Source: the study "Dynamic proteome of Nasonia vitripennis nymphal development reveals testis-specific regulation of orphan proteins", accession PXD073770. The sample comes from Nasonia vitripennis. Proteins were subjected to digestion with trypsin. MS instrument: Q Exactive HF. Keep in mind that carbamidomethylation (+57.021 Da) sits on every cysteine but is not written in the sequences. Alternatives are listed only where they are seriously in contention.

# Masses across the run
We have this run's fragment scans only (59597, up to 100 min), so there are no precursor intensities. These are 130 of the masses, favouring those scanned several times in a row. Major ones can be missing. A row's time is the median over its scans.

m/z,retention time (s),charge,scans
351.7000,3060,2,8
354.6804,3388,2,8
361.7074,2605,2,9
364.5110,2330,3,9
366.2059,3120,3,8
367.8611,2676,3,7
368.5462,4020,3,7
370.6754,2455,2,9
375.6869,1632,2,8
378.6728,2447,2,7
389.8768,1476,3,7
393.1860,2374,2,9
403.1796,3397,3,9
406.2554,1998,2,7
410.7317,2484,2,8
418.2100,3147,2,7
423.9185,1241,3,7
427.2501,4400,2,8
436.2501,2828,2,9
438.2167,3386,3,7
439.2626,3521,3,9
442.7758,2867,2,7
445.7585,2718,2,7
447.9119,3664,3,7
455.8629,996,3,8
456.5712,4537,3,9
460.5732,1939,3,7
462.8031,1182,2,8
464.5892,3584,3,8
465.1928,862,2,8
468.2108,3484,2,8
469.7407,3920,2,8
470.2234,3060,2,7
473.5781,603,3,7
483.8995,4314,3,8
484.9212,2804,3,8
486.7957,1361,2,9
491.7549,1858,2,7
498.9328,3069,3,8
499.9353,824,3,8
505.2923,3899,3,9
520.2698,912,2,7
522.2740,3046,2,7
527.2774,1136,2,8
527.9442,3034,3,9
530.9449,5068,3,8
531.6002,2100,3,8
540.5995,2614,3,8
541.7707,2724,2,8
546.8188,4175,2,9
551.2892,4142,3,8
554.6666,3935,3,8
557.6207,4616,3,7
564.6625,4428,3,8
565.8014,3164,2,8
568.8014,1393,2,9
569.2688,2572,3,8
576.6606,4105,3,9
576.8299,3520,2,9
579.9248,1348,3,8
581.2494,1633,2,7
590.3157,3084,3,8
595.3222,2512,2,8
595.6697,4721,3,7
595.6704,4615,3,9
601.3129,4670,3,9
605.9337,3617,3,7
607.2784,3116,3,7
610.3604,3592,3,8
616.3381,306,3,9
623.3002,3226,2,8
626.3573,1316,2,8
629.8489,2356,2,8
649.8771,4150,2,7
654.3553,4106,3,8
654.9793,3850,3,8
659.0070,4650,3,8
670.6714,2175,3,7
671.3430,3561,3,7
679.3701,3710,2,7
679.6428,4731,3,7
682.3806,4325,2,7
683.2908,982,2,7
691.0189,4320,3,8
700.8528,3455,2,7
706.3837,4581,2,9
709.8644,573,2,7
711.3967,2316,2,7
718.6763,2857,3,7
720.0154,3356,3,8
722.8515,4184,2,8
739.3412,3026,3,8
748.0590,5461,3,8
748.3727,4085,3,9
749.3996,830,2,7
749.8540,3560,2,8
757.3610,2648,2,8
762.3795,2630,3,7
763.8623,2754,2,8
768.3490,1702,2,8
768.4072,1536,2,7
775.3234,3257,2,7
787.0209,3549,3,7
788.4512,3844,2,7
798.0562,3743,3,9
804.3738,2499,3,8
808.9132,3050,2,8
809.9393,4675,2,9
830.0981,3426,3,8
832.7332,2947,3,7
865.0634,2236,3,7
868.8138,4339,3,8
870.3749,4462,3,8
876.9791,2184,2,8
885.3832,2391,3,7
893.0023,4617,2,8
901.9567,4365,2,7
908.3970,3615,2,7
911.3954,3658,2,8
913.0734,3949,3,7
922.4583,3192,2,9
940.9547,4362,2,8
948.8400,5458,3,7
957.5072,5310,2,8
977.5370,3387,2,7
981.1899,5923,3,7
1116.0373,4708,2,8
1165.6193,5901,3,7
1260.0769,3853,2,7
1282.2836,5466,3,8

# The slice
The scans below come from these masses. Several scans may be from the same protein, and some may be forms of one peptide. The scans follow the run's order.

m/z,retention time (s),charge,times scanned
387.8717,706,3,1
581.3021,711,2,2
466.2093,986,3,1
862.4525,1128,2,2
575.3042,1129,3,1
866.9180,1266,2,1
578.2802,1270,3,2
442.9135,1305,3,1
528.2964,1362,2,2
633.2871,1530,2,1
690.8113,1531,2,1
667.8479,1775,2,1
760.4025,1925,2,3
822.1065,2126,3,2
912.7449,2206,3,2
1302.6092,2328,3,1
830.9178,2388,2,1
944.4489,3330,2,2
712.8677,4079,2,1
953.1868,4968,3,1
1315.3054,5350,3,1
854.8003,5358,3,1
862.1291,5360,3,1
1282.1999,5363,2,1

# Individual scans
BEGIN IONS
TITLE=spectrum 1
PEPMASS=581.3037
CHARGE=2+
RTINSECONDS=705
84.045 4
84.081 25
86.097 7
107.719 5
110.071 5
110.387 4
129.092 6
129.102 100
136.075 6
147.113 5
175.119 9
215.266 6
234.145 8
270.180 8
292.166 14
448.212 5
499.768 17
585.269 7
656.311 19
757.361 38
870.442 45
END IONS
Call: YKLTAHEGSR
Match confidence: almost certain
Peaks accounted for:
- 84.05: immonium E-18
- 84.08: immonium K-17
- 86.10: immonium L/I
- 110.07: immonium H
- 136.08: immonium Y
- 175.12: y1
- 292.17: b2
- 448.21: y4
- 499.77: y9^2+
- 585.27: y5
- 656.31: y6
- 757.36: y7
- 870.44: y8

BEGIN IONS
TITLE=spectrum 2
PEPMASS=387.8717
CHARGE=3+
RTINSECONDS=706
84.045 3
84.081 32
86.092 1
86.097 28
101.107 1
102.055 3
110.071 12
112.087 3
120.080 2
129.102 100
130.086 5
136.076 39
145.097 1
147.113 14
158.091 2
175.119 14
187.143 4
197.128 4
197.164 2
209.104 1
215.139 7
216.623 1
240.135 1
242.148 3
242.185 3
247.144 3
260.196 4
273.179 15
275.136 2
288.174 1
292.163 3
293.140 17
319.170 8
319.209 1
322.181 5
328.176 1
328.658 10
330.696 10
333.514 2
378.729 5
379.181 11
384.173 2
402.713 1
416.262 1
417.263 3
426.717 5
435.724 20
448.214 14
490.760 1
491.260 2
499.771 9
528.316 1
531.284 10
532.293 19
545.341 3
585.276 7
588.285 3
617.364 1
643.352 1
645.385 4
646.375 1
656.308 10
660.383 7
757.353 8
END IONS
Same neutral mass as scan 1, at another charge and at about the same time. Shared peaks include that scan's b2, y1, y4, y5, y6, y7 and y9^2+.
Call: YKLTAHEGSR
Match confidence: almost certain
Peaks accounted for:
- 84.05: immonium E-18
- 84.08: immonium K-17
- 86.10: immonium L/I
- 101.11: immonium K
- 102.06: immonium E
- 110.07: immonium H
- 112.09: immonium R-17
- 136.08: immonium Y
- 158.09: y1-17
- 175.12: y1
- 187.14: int LT-28
- 197.13: int LT-18
- 209.10: int AH
- 215.14: int LT
- 242.19: int KL
- 275.14: b2-17
- 292.16: b2
- 293.14: y5^2+
- 319.17: y3
- 328.66: y6^2+
- 333.51: y9^3+
- 379.18: y7^2+
- 426.72: y8-18^2+
- 435.72: y8^2+
- 448.21: y4
- 490.76: y9-18^2+
- 491.26: y9-17^2+
- 499.77: y9^2+
- 585.28: y5
- 656.31: y6
- 757.35: y7

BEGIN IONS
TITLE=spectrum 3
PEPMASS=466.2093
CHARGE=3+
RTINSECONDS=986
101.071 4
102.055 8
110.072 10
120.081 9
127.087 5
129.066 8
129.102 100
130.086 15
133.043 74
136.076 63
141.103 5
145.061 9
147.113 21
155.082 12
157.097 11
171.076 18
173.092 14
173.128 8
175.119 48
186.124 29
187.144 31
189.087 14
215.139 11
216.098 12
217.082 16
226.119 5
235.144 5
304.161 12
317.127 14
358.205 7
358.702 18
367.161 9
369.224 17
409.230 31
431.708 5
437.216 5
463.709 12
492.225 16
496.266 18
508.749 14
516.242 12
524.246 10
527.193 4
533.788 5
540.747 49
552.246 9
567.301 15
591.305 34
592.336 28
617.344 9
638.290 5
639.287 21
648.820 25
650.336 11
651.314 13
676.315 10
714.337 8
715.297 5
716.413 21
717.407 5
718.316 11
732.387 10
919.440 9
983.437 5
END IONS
Call: GVCPGPDM[+15.9949]ASPHR
Match confidence: almost certain
Peaks accounted for:
- 110.07: immonium H
- 129.10: a2
- 133.04: immonium C(cam)
- 157.10: b2
- 175.12: y1
- 317.13: b3
- 367.16: int PGPD
- 409.23: y3
- 463.71: y8^2+
- 492.23: y9^2+
- 496.27: y4
- 508.75: y10-64^2+
- 540.75: y10^2+
- 567.30: y5
- 650.34: y6-64
- 714.34: y6
- 919.44: y9-64
- 983.44: y9

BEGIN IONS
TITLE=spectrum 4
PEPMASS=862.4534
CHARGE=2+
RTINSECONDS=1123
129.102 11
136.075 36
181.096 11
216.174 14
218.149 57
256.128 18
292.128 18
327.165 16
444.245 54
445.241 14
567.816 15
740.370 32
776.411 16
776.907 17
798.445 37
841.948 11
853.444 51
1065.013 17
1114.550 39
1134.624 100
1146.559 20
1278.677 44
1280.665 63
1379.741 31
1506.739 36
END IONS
Call: ATTATGSPPRPATAPEAK
Match confidence: highly likely
Peaks accounted for:
- 129.10: y1-18
- 218.15: y2
- 256.13: b3-18
- 327.17: b4-18
- 444.25: y4
- 567.82: y11^2+
- 776.41: y16^2+
- 776.91: y16^2+ M+1
- 853.44: prec-18^2+
- 1134.62: y11
- 1278.68: y13
- 1280.67: b14
- 1506.74: b16

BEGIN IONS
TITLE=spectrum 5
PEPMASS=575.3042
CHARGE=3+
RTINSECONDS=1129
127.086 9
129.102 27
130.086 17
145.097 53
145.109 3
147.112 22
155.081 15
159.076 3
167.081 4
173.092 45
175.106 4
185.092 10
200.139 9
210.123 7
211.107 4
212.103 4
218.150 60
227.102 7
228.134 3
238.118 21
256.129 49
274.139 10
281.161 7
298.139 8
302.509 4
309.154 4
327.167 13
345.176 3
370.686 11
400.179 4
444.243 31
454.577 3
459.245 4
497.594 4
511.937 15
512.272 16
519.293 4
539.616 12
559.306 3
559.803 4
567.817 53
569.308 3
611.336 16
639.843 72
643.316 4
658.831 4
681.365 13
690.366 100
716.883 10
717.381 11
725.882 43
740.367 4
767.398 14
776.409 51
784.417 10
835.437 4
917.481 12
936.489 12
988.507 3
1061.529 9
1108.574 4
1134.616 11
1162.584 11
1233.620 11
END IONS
Same neutral mass as scan 4, in a different charge state and at about the same time. The peaks in common include that scan's y2, y4, y11, y11^2+ and y16^2+.
Call: ATTATGSPPRPATAPEAK
Match confidence: almost certain
Peaks accounted for:
- 129.10: y1-18
- 130.09: y1-17
- 145.10: a2
- 147.11: y1
- 155.08: b2-18
- 159.08: int TG
- 167.08: int SP-18
- 173.09: b2
- 185.09: int SP
- 200.14: y2-18
- 218.15: y2
- 227.10: int PE
- 256.13: b3-18
- 274.14: b3
- 298.14: int APE
- 327.17: b4-18
- 345.18: b4
- 444.24: y4
- 519.29: y10^2+
- 559.31: y11-17^2+
- 559.80: y11-17^2+ M+1
- 567.82: y11^2+
- 611.34: y12^2+
- 639.84: y13^2+
- 681.37: y14-18^2+
- 690.37: y14^2+
- 716.88: y15-18^2+
- 717.38: y15-18^2+ M+1
- 725.88: y15^2+
- 767.40: y8-17
- 776.41: y16^2+
- 784.42: y8
- 1108.57: b12
- 1134.62: y11

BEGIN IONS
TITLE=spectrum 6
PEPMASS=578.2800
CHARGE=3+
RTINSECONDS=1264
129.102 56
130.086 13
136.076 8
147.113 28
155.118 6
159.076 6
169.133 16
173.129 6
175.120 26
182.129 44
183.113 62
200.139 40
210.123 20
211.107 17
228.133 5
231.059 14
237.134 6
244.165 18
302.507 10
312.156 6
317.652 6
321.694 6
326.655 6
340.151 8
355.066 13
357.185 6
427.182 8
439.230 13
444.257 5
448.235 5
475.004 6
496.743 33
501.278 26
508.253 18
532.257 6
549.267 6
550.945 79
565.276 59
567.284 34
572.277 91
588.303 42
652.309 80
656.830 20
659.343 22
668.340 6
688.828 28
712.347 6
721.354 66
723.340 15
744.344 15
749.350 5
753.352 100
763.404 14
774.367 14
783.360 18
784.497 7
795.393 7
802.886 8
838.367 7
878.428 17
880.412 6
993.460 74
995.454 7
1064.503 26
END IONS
Call: QVEARPVDDASGSM[+15.9949]VR
Match confidence: almost certain
Peaks accounted for:
- 159.08: int AS
- 175.12: y1
- 200.14: a2
- 210.12: b2-18
- 211.11: b2-17
- 228.13: b2
- 231.06: int DD
- 312.16: int PVD
- 317.65: y6-18^2+
- 326.66: y6^2+
- 340.15: b3-17
- 357.19: int EAR
- 427.18: int PVDD
- 439.23: b8-18^2+
- 444.26: y4-64
- 448.24: b8^2+
- 496.74: b9-18^2+
- 501.28: y5-64
- 508.25: y4
- 532.26: b10-18^2+
- 565.28: y5
- 567.28: b5-17
- 572.28: prec-18^3+
- 652.31: y6
- 656.83: y13-64^2+
- 659.34: y7-64
- 688.83: y13^2+
- 721.35: y14-64^2+
- 723.34: y7
- 744.34: y14-18^2+
- 753.35: y14^2+
- 763.40: b7-17
- 774.37: y8-64
- 802.89: y15^2+
- 838.37: y8
- 878.43: b8-17
- 993.46: b9-17
- 1064.50: b10-17

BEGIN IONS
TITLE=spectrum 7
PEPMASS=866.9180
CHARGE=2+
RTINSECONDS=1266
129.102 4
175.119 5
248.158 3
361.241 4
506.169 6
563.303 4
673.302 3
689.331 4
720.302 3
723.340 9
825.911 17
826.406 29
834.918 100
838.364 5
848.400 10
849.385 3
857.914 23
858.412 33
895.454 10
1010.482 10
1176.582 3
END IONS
The same neutral mass as scan 6, in a different charge state and at about the same time. Shared peaks include that scan's y1, y7 and y8.
Call: QVEARPVDDASGSM[+15.9949]VR
Match confidence: about even
Peaks accounted for:
- 175.12: y1
- 723.34: y7
- 838.36: y8
- 895.45: b8
- 1010.48: b9

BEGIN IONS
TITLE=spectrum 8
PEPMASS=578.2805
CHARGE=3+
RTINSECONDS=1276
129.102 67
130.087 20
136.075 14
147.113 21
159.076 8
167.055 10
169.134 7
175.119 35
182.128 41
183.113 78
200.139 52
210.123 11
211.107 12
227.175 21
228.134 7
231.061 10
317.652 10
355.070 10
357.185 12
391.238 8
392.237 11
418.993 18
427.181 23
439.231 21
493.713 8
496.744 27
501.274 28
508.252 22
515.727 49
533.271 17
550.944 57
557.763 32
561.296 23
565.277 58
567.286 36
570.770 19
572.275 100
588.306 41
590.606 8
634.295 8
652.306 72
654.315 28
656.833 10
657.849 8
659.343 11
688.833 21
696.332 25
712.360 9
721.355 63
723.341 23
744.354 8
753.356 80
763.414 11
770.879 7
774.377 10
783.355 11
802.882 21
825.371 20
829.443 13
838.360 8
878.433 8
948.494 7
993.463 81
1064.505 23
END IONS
Same precursor as scan 6 and at about the same time. Shared peaks include scan 6's y4, y5, y6, y7, y8, y13^2+, y14^2+ and y15^2+.
Call: QVEARPVDDASGSM[+15.9949]VR
Match confidence: almost certain
Peaks accounted for:
- 159.08: int AS
- 175.12: y1
- 200.14: a2
- 210.12: b2-18
- 211.11: b2-17
- 228.13: b2
- 231.06: int DD
- 317.65: y6-18^2+
- 357.19: int EAR
- 427.18: int PVDD
- 439.23: b8-18^2+
- 496.74: b9-18^2+
- 501.27: y5-64
- 508.25: y4
- 565.28: y5
- 567.29: b5-17
- 572.28: prec-18^3+
- 588.31: y6-64
- 634.30: y6-18
- 652.31: y6
- 656.83: y13-64^2+
- 659.34: y7-64
- 688.83: y13^2+
- 721.36: y14-64^2+
- 723.34: y7
- 744.35: y14-18^2+
- 753.36: y14^2+
- 763.41: b7-17
- 802.88: y15^2+
- 838.36: y8
- 878.43: b8-17
- 993.46: b9-17
- 1064.51: b10-17

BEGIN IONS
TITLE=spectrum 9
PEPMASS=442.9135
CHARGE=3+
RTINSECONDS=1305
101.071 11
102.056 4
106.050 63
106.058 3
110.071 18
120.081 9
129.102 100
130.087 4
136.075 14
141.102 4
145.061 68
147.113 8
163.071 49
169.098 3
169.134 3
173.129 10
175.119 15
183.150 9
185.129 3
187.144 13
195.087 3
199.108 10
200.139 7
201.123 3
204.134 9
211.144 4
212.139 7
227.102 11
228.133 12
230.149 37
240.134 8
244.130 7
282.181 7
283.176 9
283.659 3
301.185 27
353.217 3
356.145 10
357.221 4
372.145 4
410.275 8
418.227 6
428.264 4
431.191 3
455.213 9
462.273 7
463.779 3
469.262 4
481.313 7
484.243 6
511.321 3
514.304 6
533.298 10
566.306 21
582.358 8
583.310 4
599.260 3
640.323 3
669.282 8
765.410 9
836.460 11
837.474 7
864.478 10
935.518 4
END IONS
Call: TKAPLAKPEEVGS
Match confidence: almost certain
Peaks accounted for:
- 102.06: immonium E
- 106.05: y1
- 145.06: y2-18
- 163.07: y2
- 212.14: b2-18
- 230.15: b2
- 244.13: y3-18
- 282.18: int APL
- 283.18: b3-18
- 301.19: b3
- 353.22: int APLA
- 356.15: int PEE
- 410.28: int KAPL
- 455.21: int PEEV
- 511.32: b5
- 533.30: b10^2+
- 582.36: b6
- 599.26: y6-18

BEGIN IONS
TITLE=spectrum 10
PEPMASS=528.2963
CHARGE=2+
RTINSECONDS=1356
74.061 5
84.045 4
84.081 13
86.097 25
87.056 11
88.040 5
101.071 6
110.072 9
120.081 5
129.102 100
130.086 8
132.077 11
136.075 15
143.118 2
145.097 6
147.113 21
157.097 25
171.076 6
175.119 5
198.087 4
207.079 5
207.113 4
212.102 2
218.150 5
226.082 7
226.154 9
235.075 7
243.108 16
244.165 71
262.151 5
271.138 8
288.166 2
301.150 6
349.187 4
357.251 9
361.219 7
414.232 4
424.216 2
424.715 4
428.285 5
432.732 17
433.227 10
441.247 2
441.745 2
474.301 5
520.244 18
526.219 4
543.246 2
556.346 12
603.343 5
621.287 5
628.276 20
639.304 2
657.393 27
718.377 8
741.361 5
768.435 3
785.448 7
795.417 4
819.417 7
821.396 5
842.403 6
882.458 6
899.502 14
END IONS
Call: GVNQTQALPK
Match confidence: almost certain
Peaks accounted for:
- 74.06: immonium T
- 84.05: immonium Q-17
- 84.08: immonium K-17
- 86.10: immonium L/I
- 87.06: immonium N
- 101.07: immonium Q
- 129.10: a2
- 130.09: y1-17
- 147.11: y1
- 157.10: b2
- 226.15: y2-18
- 243.11: int NQ
- 244.17: y2
- 271.14: b3
- 301.15: int TQA
- 357.25: y3
- 414.23: int TQAL
- 428.29: y4
- 441.25: y8-18^2+
- 441.75: y8-17^2+
- 556.35: y5
- 657.39: y6
- 768.44: y7-17
- 785.45: y7
- 882.46: y8-17
- 899.50: y8
Probably co-isolated: M[+15.9949]STDEIVSR [z=2] - y1 175.12, b2 235.08, y2 262.15, y3 361.22, y4 474.30, y5 603.34, y7 819.42

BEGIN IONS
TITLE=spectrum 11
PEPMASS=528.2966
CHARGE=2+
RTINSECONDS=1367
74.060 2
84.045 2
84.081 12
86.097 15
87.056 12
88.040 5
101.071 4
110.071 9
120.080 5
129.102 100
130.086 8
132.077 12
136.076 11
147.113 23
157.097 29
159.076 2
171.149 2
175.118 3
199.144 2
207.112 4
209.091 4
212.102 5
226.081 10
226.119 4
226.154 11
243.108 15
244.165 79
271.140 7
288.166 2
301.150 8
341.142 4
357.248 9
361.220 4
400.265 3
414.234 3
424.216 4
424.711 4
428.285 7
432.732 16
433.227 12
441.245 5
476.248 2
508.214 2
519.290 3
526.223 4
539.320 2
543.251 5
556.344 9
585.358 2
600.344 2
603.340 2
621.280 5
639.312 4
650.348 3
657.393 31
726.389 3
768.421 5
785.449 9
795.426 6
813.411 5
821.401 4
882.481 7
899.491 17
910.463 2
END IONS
The same precursor as scan 10 and at about the same time. Shared peaks include that scan's y1, y2, y3, y4, y5, y6, y7 and y8.
Call: GVNQTQALPK
Match confidence: almost certain
Peaks accounted for:
- 74.06: immonium T
- 84.05: immonium Q-17
- 84.08: immonium K-17
- 86.10: immonium L/I
- 87.06: immonium N
- 101.07: immonium Q
- 129.10: a2
- 130.09: y1-17
- 147.11: y1
- 157.10: b2
- 226.15: y2-18
- 243.11: int NQ
- 244.17: y2
- 271.14: b3
- 301.15: int TQA
- 357.25: y3
- 414.23: int TQAL
- 428.29: y4
- 441.25: y8-18^2+
- 519.29: prec-18^2+
- 539.32: y5-17
- 556.34: y5
- 657.39: y6
- 768.42: y7-17
- 785.45: y7
- 899.49: y8

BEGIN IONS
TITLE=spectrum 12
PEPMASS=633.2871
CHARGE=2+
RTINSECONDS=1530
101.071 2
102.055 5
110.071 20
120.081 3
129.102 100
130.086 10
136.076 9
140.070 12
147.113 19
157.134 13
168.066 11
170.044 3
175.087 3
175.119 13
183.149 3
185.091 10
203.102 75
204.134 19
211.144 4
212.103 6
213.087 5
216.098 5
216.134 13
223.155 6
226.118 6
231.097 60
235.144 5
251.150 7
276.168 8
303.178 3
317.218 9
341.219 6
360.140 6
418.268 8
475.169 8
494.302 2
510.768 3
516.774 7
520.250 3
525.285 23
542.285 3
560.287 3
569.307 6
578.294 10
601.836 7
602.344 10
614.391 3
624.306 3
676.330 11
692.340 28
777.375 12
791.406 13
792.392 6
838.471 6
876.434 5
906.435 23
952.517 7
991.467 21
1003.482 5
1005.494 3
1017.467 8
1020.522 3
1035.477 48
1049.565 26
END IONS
Call: TEEDVNCTLGK
Match confidence: almost certain
Peaks accounted for:
- 102.06: immonium E
- 129.10: y1-18
- 130.09: y1-17
- 147.11: y1
- 203.10: a2
- 204.13: y2
- 213.09: b2-18
- 231.10: b2
- 317.22: y3
- 360.14: b3
- 418.27: y4
- 475.17: b4
- 560.29: y5-18
- 578.29: y5
- 692.34: y6
- 791.41: y7
- 906.44: y8
- 1017.47: y9-18
- 1035.48: y9

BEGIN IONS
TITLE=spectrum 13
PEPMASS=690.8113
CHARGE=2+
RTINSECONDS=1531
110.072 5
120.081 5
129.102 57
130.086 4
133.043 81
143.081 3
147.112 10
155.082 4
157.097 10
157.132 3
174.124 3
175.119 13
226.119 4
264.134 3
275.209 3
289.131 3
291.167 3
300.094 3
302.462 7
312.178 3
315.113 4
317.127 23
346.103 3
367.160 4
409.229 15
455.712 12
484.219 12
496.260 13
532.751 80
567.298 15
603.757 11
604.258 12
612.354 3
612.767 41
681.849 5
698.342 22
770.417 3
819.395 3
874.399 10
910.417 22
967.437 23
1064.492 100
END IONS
Relative to scan 3, this peptide measures about 16.00 Da lighter. Recurring here: that scan's b2, b3, y1, y3, y4 and y5. Shifted by that mass, divided by the ion's charge: that scan's y6 to 698.34, y8^2+ to 455.71, y9 to 967.44, y9^2+ to 484.22, y10^2+ to 532.75.
Call: GVCPGPDMASPHR
Match confidence: almost certain
Peaks accounted for:
- 110.07: immonium H
- 129.10: a2
- 133.04: immonium C(cam)
- 155.08: int PG
- 157.10: b2
- 175.12: y1
- 289.13: a3
- 312.18: y2
- 315.11: int CPG
- 317.13: b3
- 367.16: int PGPD
- 409.23: y3
- 455.71: y8^2+
- 484.22: y9^2+
- 496.26: y4
- 532.75: y10^2+
- 567.30: y5
- 603.76: b12^2+
- 604.26: y11-17^2+
- 612.77: y11^2+
- 698.34: y6
- 910.42: y8
- 967.44: y9
- 1064.49: y10

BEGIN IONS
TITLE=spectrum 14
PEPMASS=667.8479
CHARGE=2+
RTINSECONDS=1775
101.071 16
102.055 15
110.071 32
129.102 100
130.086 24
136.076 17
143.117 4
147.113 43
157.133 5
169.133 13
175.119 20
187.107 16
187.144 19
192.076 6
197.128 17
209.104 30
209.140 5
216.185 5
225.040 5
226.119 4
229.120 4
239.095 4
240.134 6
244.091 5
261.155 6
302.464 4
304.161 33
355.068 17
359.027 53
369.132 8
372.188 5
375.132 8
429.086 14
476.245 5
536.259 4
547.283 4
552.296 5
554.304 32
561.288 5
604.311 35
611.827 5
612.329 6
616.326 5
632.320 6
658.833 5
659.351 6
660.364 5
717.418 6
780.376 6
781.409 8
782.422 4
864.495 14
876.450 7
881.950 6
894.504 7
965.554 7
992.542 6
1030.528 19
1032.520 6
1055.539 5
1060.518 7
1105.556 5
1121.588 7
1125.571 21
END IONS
Call: AHCALNLPPNAR via the M+1 peak
Match confidence: more likely than not
Peaks accounted for:
- 110.07: immonium H
- 175.12: y1
- 209.10: b2
- 369.13: b3
- 536.26: b10-17^2+
- 554.30: y5
- 658.83: prec-17^2+
- 780.38: b7
- 894.50: y8
- 965.55: y9
- 1125.57: y10

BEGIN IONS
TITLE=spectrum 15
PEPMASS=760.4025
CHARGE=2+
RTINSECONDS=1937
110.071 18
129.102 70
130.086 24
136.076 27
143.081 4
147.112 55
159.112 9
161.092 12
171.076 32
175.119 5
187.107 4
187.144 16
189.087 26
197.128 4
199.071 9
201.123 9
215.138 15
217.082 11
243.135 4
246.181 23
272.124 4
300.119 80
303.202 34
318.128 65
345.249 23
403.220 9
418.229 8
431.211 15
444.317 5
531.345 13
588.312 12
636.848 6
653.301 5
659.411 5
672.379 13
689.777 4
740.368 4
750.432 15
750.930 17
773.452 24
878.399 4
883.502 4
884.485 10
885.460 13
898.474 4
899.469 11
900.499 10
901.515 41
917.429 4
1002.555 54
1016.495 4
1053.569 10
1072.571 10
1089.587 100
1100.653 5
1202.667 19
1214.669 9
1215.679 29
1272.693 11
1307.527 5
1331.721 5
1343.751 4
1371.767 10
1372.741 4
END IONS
Call: TSEISTQNQSVVVK
Match confidence: almost certain
Peaks accounted for:
- 129.10: y1-18
- 130.09: y1-17
- 147.11: y1
- 159.11: int SV-28
- 161.09: a2
- 171.08: b2-18
- 187.11: int SV
- 189.09: b2
- 199.07: int SE-18
- 201.12: int IS
- 215.14: int EI-28
- 217.08: int SE
- 243.14: int EI
- 246.18: y2
- 300.12: b3-18
- 318.13: b3
- 345.25: y3
- 403.22: a4
- 431.21: b4
- 444.32: y4
- 531.35: y5
- 659.41: y6
- 773.45: y7
- 883.50: y8-18
- 884.49: y8-17
- 901.52: y8
- 1002.56: y9
- 1072.57: y10-17
- 1089.59: y10
- 1202.67: y11
- 1331.72: y12
Probably co-isolated: SRKTDVVVTIDGVK [z=2] - y3 303.20, y4 418.23, b5 588.31, b11 1214.67

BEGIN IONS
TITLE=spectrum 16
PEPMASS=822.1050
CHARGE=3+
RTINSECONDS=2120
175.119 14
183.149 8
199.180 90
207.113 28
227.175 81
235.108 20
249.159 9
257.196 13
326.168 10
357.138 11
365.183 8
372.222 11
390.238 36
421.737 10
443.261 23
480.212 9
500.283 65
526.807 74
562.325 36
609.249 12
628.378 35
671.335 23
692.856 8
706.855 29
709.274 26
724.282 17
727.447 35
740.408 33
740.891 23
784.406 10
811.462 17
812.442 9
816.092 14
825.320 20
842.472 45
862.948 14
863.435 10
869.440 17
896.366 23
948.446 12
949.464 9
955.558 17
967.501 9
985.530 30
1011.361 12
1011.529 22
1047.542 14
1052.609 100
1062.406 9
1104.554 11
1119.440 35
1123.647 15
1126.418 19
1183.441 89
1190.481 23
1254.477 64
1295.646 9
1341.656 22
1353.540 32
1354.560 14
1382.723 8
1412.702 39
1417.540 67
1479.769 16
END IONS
Call: KKDAPSIASSPSGDAPIDVKPVER
Match confidence: almost certain
Peaks accounted for:
- 175.12: y1
- 257.20: b2
- 326.17: int PID
- 357.14: int PSGD
- 372.22: b3
- 421.74: y7^2+
- 443.26: b4
- 500.28: y4
- 526.81: y9^2+
- 562.33: y10^2+
- 628.38: y5
- 671.34: b14^2+
- 706.86: b15^2+
- 727.45: y6
- 811.46: b8
- 842.47: y7
- 862.95: y17^2+
- 869.44: b18^2+
- 955.56: y8
- 985.53: b10
- 1011.53: y20^2+
- 1052.61: y9
- 1104.55: y22^2+
- 1123.65: y10
- 1341.66: b14
- 1382.72: y13
- 1412.70: b15
- 1479.77: y14
Probably co-isolated: IIYAGDDATDEDAM[+15.9949]K [z=2] - b2 227.18, y3 365.18, b3 390.24, y4 480.21, y6 724.28, y8 896.37, y10 1126.42, y11 1183.44, y12 1254.48, y13 1417.54

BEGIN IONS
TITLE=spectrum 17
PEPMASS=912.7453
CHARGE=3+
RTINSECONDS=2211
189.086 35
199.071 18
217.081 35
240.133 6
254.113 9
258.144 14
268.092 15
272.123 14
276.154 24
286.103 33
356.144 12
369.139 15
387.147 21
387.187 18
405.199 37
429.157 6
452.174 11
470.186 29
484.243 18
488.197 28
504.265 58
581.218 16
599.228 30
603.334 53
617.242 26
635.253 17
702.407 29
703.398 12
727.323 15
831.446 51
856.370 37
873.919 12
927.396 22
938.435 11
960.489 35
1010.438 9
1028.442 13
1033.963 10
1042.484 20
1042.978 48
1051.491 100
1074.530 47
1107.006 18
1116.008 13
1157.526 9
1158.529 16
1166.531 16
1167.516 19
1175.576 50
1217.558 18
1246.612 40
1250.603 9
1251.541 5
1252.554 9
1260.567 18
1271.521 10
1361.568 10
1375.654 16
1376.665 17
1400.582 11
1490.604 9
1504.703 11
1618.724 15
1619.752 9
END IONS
Call: DTSTTEPEEKNEEATNEEVVVEEK
Match confidence: almost certain
Peaks accounted for:
- 189.09: a2
- 199.07: b2-18
- 217.08: b2
- 258.14: y2-18
- 276.15: y2
- 286.10: b3-18
- 356.14: int EPE
- 387.15: b4-18
- 387.19: y3-18
- 405.20: y3
- 488.20: b5-18
- 504.27: y4
- 603.33: y5
- 617.24: b6-18
- 635.25: b6
- 702.41: y6
- 727.32: int PEEKNE
- 831.45: y7
- 873.92: y15^2+
- 938.44: y16^2+
- 960.49: y8
- 1042.48: y18-18^2+
- 1042.98: y18-17^2+
- 1051.49: y18^2+
- 1074.53: y9
- 1107.01: y19-18^2+
- 1116.01: y19^2+
- 1157.53: b21-18^2+
- 1166.53: b21^2+
- 1175.58: y10
- 1246.61: y11
- 1260.57: y22^2+
- 1361.57: b12
- 1375.65: y12
- 1376.67: y12 M+1
- 1490.60: b13
- 1504.70: y13
- 1618.72: y14

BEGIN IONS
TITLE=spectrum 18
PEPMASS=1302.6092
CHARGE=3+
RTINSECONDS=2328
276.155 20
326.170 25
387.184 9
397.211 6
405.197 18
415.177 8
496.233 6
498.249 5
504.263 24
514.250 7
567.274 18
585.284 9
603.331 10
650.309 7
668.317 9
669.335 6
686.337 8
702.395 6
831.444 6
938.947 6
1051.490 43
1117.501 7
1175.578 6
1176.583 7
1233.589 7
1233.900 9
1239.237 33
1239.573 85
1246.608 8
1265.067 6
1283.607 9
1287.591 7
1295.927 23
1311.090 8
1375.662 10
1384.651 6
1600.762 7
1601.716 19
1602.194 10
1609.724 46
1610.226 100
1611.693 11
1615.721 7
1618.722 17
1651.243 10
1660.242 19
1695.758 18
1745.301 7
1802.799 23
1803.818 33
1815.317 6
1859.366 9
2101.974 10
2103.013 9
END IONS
Call: STPEVATPEQKDTSTTEPEEKNEEATNEEVVVEEK via the M+2 peak
Match confidence: almost certain
Peaks accounted for:
- 276.16: y2
- 326.17: int PEV
- 387.18: y3-18
- 405.20: y3
- 415.18: b4
- 496.23: b5-18
- 498.25: int PEVAT
- 504.26: y4
- 514.25: b5
- 567.27: b6-18
- 585.28: b6
- 603.33: y5
- 668.32: b7-18
- 686.34: b7
- 702.40: y6
- 831.44: y7
- 1051.49: y18^2+
- 1175.58: y10
- 1176.58: y10 M+1
- 1239.24: y33^3+
- 1239.57: y33^3+ M+1
- 1246.61: y11
- 1265.07: b23^2+
- 1283.61: b12
- 1295.93: prec-18^3+
- 1311.09: y23^2+
- 1375.66: y12
- 1384.65: b13
- 1600.76: y14-18
- 1601.72: b29^2+
- 1609.72: y28^2+
- 1610.23: y28^2+ M+1
- 1618.72: y14
- 1651.24: b30^2+
- 1660.24: y29^2+
- 1695.76: y30^2+
- 1745.30: y31^2+
- 1802.80: b17
- 2101.97: y18

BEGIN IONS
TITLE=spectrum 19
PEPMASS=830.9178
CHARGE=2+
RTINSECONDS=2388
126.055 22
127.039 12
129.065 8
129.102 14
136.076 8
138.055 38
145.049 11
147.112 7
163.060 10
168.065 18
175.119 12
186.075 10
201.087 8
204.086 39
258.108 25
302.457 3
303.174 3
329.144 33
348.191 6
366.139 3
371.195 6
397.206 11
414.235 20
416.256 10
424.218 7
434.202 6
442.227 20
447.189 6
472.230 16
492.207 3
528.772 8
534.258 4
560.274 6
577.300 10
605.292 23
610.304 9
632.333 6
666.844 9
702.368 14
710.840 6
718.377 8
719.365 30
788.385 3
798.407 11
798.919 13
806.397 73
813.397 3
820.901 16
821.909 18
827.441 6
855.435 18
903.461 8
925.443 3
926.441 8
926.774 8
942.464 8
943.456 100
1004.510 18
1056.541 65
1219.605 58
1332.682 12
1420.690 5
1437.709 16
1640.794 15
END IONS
Call: AGEALYLHSSSELQR
Match confidence: almost certain
Peaks accounted for:
- 129.07: b2
- 136.08: immonium Y
- 175.12: y1
- 201.09: int EA
- 258.11: b3
- 303.17: y2
- 329.14: b4
- 348.19: int ALY
- 414.24: a5
- 416.26: y3
- 424.22: b5-18
- 442.23: b5
- 472.23: y8^2+
- 528.77: y9^2+
- 577.30: a6
- 605.29: b6
- 610.30: y10^2+
- 632.33: y5
- 666.84: y11^2+
- 702.37: y12^2+
- 718.38: b7
- 719.37: y6
- 788.39: y7-18
- 806.40: y7
- 821.91: prec-18^2+
- 827.44: a8
- 855.44: b8
- 925.44: y8-18
- 926.44: y8-17
- 942.46: b9
- 943.46: y8
- 1056.54: y9
- 1219.61: y10
- 1332.68: y11

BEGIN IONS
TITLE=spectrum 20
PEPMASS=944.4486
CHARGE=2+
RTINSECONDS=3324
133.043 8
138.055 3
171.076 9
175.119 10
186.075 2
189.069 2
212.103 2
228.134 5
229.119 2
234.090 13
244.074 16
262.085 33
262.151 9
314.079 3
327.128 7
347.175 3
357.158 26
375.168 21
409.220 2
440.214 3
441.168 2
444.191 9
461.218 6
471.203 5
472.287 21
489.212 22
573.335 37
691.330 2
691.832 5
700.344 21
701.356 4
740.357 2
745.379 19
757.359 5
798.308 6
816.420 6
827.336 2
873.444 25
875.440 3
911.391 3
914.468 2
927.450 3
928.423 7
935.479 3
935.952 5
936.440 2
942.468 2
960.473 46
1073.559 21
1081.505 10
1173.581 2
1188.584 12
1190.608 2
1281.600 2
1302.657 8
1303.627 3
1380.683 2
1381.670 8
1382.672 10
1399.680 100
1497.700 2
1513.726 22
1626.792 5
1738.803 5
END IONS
Call: CTLNPNDLSGAGDTPISR
Match confidence: almost certain
Peaks accounted for:
- 133.04: a1
- 175.12: y1
- 212.10: int NP
- 228.13: int LN
- 229.12: int DL
- 234.09: a2
- 244.07: b2-18
- 262.09: b2
- 262.15: y2
- 327.13: int PND
- 347.18: a3
- 357.16: b3-18
- 375.17: b3
- 440.21: int PNDL
- 461.22: a4
- 471.20: b4-18
- 472.29: y4
- 489.21: b4
- 573.34: y5
- 691.83: y14-17^2+
- 700.34: y14^2+
- 745.38: y7
- 757.36: y15^2+
- 798.31: b7-17
- 816.42: y8
- 873.44: y9
- 911.39: b8-17
- 928.42: b8
- 942.47: y10-18
- 960.47: y10
- 1073.56: y11
- 1188.58: y12
- 1381.67: y14-18
- 1382.67: y14-18 M+1
- 1399.68: y14
- 1513.73: y15
- 1626.79: y16

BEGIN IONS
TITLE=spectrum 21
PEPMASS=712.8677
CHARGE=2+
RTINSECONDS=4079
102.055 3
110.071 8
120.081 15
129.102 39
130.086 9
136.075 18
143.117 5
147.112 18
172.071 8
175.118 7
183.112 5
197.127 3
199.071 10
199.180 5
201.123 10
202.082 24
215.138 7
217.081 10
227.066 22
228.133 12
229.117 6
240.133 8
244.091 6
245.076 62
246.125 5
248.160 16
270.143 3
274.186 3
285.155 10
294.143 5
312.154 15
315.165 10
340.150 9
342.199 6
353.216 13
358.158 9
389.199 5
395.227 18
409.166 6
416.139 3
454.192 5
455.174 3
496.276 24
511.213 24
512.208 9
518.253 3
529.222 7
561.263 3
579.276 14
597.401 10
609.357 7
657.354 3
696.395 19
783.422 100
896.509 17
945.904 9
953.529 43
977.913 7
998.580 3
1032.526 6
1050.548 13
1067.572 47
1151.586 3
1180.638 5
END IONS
Call: EDINGISSLTFTK
Match confidence: almost certain
Peaks accounted for:
- 102.06: a1
- 120.08: immonium F
- 129.10: y1-18
- 130.09: y1-17
- 147.11: y1
- 172.07: int NG
- 183.11: int IS-18
- 197.13: int LT-18
- 201.12: int IS
- 215.14: int LT
- 217.08: a2
- 227.07: b2-18
- 228.13: int IN
- 229.12: int DI
- 245.08: b2
- 248.16: y2
- 285.16: int ING
- 340.15: b3-18
- 358.16: b3
- 395.23: y3
- 454.19: b4-18
- 455.17: b4-17
- 496.28: y4
- 511.21: b5-18
- 529.22: b5
- 609.36: y5
- 696.40: y6
- 783.42: y7
- 896.51: y8
- 953.53: y9
- 1050.55: y10-17
- 1067.57: y10

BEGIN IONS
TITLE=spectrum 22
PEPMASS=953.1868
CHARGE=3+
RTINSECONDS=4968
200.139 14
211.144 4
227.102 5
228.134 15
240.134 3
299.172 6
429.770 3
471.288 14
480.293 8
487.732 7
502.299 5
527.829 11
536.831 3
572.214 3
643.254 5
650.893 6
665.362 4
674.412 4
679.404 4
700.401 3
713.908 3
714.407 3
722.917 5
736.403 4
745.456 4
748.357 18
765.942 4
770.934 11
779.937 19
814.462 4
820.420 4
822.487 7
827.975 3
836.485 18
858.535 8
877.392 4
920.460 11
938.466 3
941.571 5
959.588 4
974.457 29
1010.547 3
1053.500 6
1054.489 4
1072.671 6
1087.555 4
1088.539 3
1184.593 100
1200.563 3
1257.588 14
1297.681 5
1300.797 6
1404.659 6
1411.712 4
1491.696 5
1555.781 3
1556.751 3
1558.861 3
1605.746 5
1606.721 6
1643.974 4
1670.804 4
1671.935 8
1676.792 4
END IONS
Call: HRAPVIAITILDGSNIPLPEPFEAER via the M+2 peak
Match confidence: almost certain
Peaks accounted for:
- 200.14: int NI-28
- 211.14: int IP
- 227.10: int PE
- 228.13: int NI
- 429.77: b8^2+
- 471.29: b9-18^2+
- 480.29: b9^2+
- 487.73: y8^2+
- 527.83: b10-18^2+
- 536.83: b10^2+
- 650.89: b12^2+
- 674.41: b6
- 679.40: b13^2+
- 713.91: b14-18^2+
- 714.41: b14-17^2+
- 722.92: b14^2+
- 745.46: b7
- 748.36: y6
- 770.93: b15-18^2+
- 779.94: b15^2+
- 827.98: b16-17^2+
- 836.49: b16^2+
- 858.54: b8
- 877.39: y7
- 941.57: b9-18
- 959.59: b9
- 974.46: y8
- 1072.67: b10
- 1087.56: y9
- 1184.59: y10
- 1297.68: y11
- 1300.80: b12
- 1411.71: y12
- 1555.78: y14
- 1558.86: b15
- 1670.80: y15
- 1671.94: b16

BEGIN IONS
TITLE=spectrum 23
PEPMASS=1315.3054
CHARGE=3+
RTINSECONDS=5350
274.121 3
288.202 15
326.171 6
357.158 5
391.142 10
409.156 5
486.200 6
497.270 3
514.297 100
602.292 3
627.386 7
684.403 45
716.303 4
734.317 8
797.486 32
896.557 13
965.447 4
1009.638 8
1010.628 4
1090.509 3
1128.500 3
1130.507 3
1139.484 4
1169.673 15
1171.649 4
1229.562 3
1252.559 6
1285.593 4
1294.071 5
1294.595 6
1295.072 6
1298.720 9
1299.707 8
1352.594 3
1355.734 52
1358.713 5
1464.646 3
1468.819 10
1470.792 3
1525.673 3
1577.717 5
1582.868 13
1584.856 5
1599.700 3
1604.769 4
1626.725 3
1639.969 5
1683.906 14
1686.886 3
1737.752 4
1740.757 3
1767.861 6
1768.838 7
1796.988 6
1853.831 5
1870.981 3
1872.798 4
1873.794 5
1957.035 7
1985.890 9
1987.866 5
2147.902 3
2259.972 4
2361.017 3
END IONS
Call: FTCPVEPSGQHEETCLLCLTNLGECLVLGIPELR via the M+2 peak
Match confidence: highly likely
Lower-ranked matches: FTCPVEPSGQ[+0.9840]HEETCLLCLTNLGECLVLGIPELR via the M+1 peak, less likely
The 1 Da shift has two readings: isotope or deamidation.
Peaks accounted for (top candidate):
- 274.12: int CL
- 288.20: y2
- 326.17: int PVE
- 357.16: int CPV
- 391.14: b3-18
- 409.16: b3
- 486.20: int CPVE
- 497.27: y4-17
- 514.30: y4
- 627.39: y5
- 684.40: y6
- 716.30: b6-18
- 734.32: b6
- 797.49: y7
- 896.56: y8
- 1009.64: y9
- 1169.67: y10
- 1285.59: b22-17^2+
- 1294.07: b22^2+
- 1298.72: y11
- 1355.73: y12
- 1468.82: y13
- 1582.87: y14
- 1599.70: b14
- 1604.77: y28^2+
- 1683.91: y15
- 1796.99: y16
- 1872.80: b16
- 1873.79: b16 M+1
- 1957.04: y17
- 1985.89: b17

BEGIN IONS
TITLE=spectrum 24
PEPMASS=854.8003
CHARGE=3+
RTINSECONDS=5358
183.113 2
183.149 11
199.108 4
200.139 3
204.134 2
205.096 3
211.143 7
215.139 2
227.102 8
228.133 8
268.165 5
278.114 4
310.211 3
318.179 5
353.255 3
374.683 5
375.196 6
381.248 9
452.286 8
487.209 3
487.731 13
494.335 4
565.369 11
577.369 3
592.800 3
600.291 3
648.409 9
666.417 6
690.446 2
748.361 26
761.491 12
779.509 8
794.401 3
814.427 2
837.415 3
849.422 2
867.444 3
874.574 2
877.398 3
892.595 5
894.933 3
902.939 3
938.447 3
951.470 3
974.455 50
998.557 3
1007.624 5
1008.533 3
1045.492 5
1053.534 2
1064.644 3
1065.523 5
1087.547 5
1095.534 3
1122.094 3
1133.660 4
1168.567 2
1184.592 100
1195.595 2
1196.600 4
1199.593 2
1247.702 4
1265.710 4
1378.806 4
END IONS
Call: APVIAITILDGSNIPLPEPFEAER
Match confidence: almost certain
Peaks accounted for:
- 183.15: int IP-28
- 199.11: int PE-28
- 200.14: int NI-28
- 211.14: int IP
- 215.14: int IT
- 227.10: int PE
- 228.13: int NI
- 268.17: b3
- 310.21: int PVI
- 353.26: a4
- 374.68: y6^2+
- 375.20: y3
- 381.25: b4
- 452.29: b5
- 487.21: y4-17
- 487.73: y8^2+
- 494.34: int PVIAI
- 565.37: b6
- 592.80: y10^2+
- 648.41: b7-18
- 666.42: b7
- 748.36: y6
- 761.49: b8-18
- 779.51: b8
- 874.57: b9-18
- 877.40: y7
- 892.60: b9
- 974.46: y8
- 1007.62: b10
- 1064.64: b11
- 1087.55: y9
- 1133.66: b12-18
- 1184.59: y10
- 1247.70: b13-18
- 1265.71: b13
- 1378.81: b14

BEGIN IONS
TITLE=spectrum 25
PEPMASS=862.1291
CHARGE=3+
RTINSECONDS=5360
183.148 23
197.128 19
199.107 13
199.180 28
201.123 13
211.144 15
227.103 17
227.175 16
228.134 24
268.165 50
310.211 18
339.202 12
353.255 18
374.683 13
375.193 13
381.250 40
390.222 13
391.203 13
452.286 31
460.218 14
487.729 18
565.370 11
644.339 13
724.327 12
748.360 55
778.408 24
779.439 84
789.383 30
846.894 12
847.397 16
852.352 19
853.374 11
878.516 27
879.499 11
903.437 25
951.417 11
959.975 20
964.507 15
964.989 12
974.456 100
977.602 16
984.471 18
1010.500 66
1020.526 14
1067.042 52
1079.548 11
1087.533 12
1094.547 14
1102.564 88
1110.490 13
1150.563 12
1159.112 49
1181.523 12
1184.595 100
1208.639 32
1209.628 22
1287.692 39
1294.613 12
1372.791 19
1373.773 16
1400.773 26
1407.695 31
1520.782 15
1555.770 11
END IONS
Relative to scan 24, this peptide measures about 21.99 Da heavier. Recurring here: that scan's b6, y3, y6, y6^2+, y8, y8^2+, y9 and y10. Shifted by that mass: scan 24's b13 to 1287.69, b14 to 1400.77.
Call: APVIAITILDGSNIPLPEPFEAER and a sodium ion in place of a proton (+21.982 Da), position not fixed by the fragments
Match confidence: highly likely
Peaks accounted for:
- 183.15: int IP-28
- 197.13: int PV
- 199.11: int PE-28
- 199.18: int IL-28
- 211.14: int IP
- 227.10: int PE
- 227.18: int IL
- 228.13: int NI
- 268.17: b3
- 310.21: int PVI
- 353.26: a4
- 374.68: y6^2+
- 375.19: y3
- 381.25: b4
- 452.29: b5
- 487.73: y8^2+
- 565.37: b6
- 748.36: y6
- 846.89: y15^2+
- 847.40: y15^2+ M+1
- 903.44: y16^2+
- 959.98: y17^2+
- 974.46: y8
- 1010.50: y18^2+
- 1067.04: y19^2+
- 1087.53: y9
- 1102.56: y20^2+
- 1159.11: y21^2+
- 1184.60: y10
- 1208.64: y22^2+
- 1287.69: b13
- 1400.77: b14
- 1555.77: y14

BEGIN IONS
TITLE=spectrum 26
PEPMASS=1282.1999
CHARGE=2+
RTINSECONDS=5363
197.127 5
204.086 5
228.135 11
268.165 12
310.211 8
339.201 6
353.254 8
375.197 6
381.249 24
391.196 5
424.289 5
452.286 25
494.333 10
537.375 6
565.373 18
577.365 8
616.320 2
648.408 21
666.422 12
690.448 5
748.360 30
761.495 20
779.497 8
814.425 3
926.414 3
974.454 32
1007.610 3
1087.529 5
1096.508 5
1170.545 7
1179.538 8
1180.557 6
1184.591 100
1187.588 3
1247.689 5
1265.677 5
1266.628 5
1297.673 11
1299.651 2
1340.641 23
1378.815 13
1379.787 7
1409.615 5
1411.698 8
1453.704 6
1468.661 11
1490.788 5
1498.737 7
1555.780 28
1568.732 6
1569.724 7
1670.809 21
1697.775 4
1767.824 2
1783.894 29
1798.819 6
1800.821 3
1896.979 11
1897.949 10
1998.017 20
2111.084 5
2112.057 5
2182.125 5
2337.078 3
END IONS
Call: APVIAITILDGSNIPLPEPFEAER via the M+1 peak
Match confidence: almost certain
Peaks accounted for:
- 197.13: int PV
- 228.14: int NI
- 268.17: b3
- 310.21: int PVI
- 353.25: a4
- 375.20: y3
- 381.25: b4
- 424.29: a5
- 452.29: b5
- 494.33: int PVIAI
- 537.38: a6
- 565.37: b6
- 648.41: b7-18
- 666.42: b7
- 748.36: y6
- 761.50: b8-18
- 779.50: b8
- 974.45: y8
- 1007.61: b10
- 1087.53: y9
- 1184.59: y10
- 1247.69: b13-18
- 1297.67: y11
- 1378.82: b14
- 1411.70: y12
- 1498.74: y13
- 1555.78: y14
- 1670.81: y15
- 1783.89: y16
- 1896.98: y17
- 1998.02: y18
- 2111.08: y19
- 2182.13: y20

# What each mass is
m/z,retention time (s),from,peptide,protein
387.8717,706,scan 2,YKLTAHEGSR,Lethal giant larvae homologue 2 domain-containing protein (A0A7M7H4I0)
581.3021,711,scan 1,YKLTAHEGSR,Lethal giant larvae homologue 2 domain-containing protein (A0A7M7H4I0)
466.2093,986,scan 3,GVCPGPDM[+15.9949]ASPHR,Lethal giant larvae homologue 2 domain-containing protein (A0A7M7H4I0)
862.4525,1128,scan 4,ATTATGSPPRPATAPEAK,Lethal giant larvae homologue 2 domain-containing protein (A0A7M7H4I0)
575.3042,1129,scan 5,ATTATGSPPRPATAPEAK,Lethal giant larvae homologue 2 domain-containing protein (A0A7M7H4I0)
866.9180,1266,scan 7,QVEARPVDDASGSM[+15.9949]VR (uncertain),"Lethal giant larvae homologue 2 domain-containing protein (A0A7M7H4I0), if the peptide is right"
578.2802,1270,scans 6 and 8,QVEARPVDDASGSM[+15.9949]VR,Lethal giant larvae homologue 2 domain-containing protein (A0A7M7H4I0)
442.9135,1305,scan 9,TKAPLAKPEEVGS,Lethal giant larvae homologue 2 domain-containing protein (A0A7M7H4I0)
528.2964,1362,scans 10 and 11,GVNQTQALPK,Lethal giant larvae homologue 2 domain-containing protein (A0A7M7H4I0)
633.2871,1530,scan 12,TEEDVNCTLGK,Lethal giant larvae homologue 2 domain-containing protein (A0A7M7H4I0)
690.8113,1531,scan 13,GVCPGPDMASPHR,Lethal giant larvae homologue 2 domain-containing protein (A0A7M7H4I0)
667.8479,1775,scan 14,AHCALNLPPNAR via the M+1 peak (uncertain),"Lethal giant larvae homologue 2 domain-containing protein (A0A7M7H4I0), if the peptide is right"
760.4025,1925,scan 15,TSEISTQNQSVVVK,Lethal giant larvae homologue 2 domain-containing protein (A0A7M7H4I0)
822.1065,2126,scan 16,KKDAPSIASSPSGDAPIDVKPVER,Lethal giant larvae homologue 2 domain-containing protein (A0A7M7H4I0)
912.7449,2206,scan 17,DTSTTEPEEKNEEATNEEVVVEEK,Lethal giant larvae homologue 2 domain-containing protein (A0A7M7H4I0)
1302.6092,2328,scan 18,STPEVATPEQKDTSTTEPEEKNEEATNEEVVVEEK via the M+2 peak,Lethal giant larvae homologue 2 domain-containing protein (A0A7M7H4I0)
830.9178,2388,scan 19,AGEALYLHSSSELQR,Lethal giant larvae homologue 2 domain-containing protein (A0A7M7H4I0)
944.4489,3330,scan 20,CTLNPNDLSGAGDTPISR,Lethal giant larvae homologue 2 domain-containing protein (A0A7M7H4I0)
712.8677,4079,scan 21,EDINGISSLTFTK,Lethal giant larvae homologue 2 domain-containing protein (A0A7M7H4I0)
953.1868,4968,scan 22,HRAPVIAITILDGSNIPLPEPFEAER via the M+2 peak,Lethal giant larvae homologue 2 domain-containing protein (A0A7M7H4I0)
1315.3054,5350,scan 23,FTCPVEPSGQHEETCLLCLTNLGECLVLGIPELR via the M+2 peak,Lethal giant larvae homologue 2 domain-containing protein (A0A7M7H4I0)
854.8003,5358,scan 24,APVIAITILDGSNIPLPEPFEAER,Lethal giant larvae homologue 2 domain-containing protein (A0A7M7H4I0)
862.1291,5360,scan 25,"APVIAITILDGSNIPLPEPFEAER plus a sodium ion in place of a proton (+21.982 Da), site not determined",Lethal giant larvae homologue 2 domain-containing protein (A0A7M7H4I0)
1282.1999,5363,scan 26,APVIAITILDGSNIPLPEPFEAER via the M+1 peak,Lethal giant larvae homologue 2 domain-containing protein (A0A7M7H4I0)

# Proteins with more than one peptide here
- Scans 1, 2, 3, 4, 5, 6, 8, 9, 10, 11, 12, 13, 15, 16, 17, 18, 19, 20, 21, 22, 23, 24, 25 and 26: 17 peptides of Lethal giant larvae homologue 2 domain-containing protein (A0A7M7H4I0). These scans cover residues 646-663, 687-744, 786-796, 802-840, 863-872, 881-914, 925-952, 975-1019, 1104-1117 and 1200-1212 of its 1212 residues. Scans 7 and 14 may belong here too.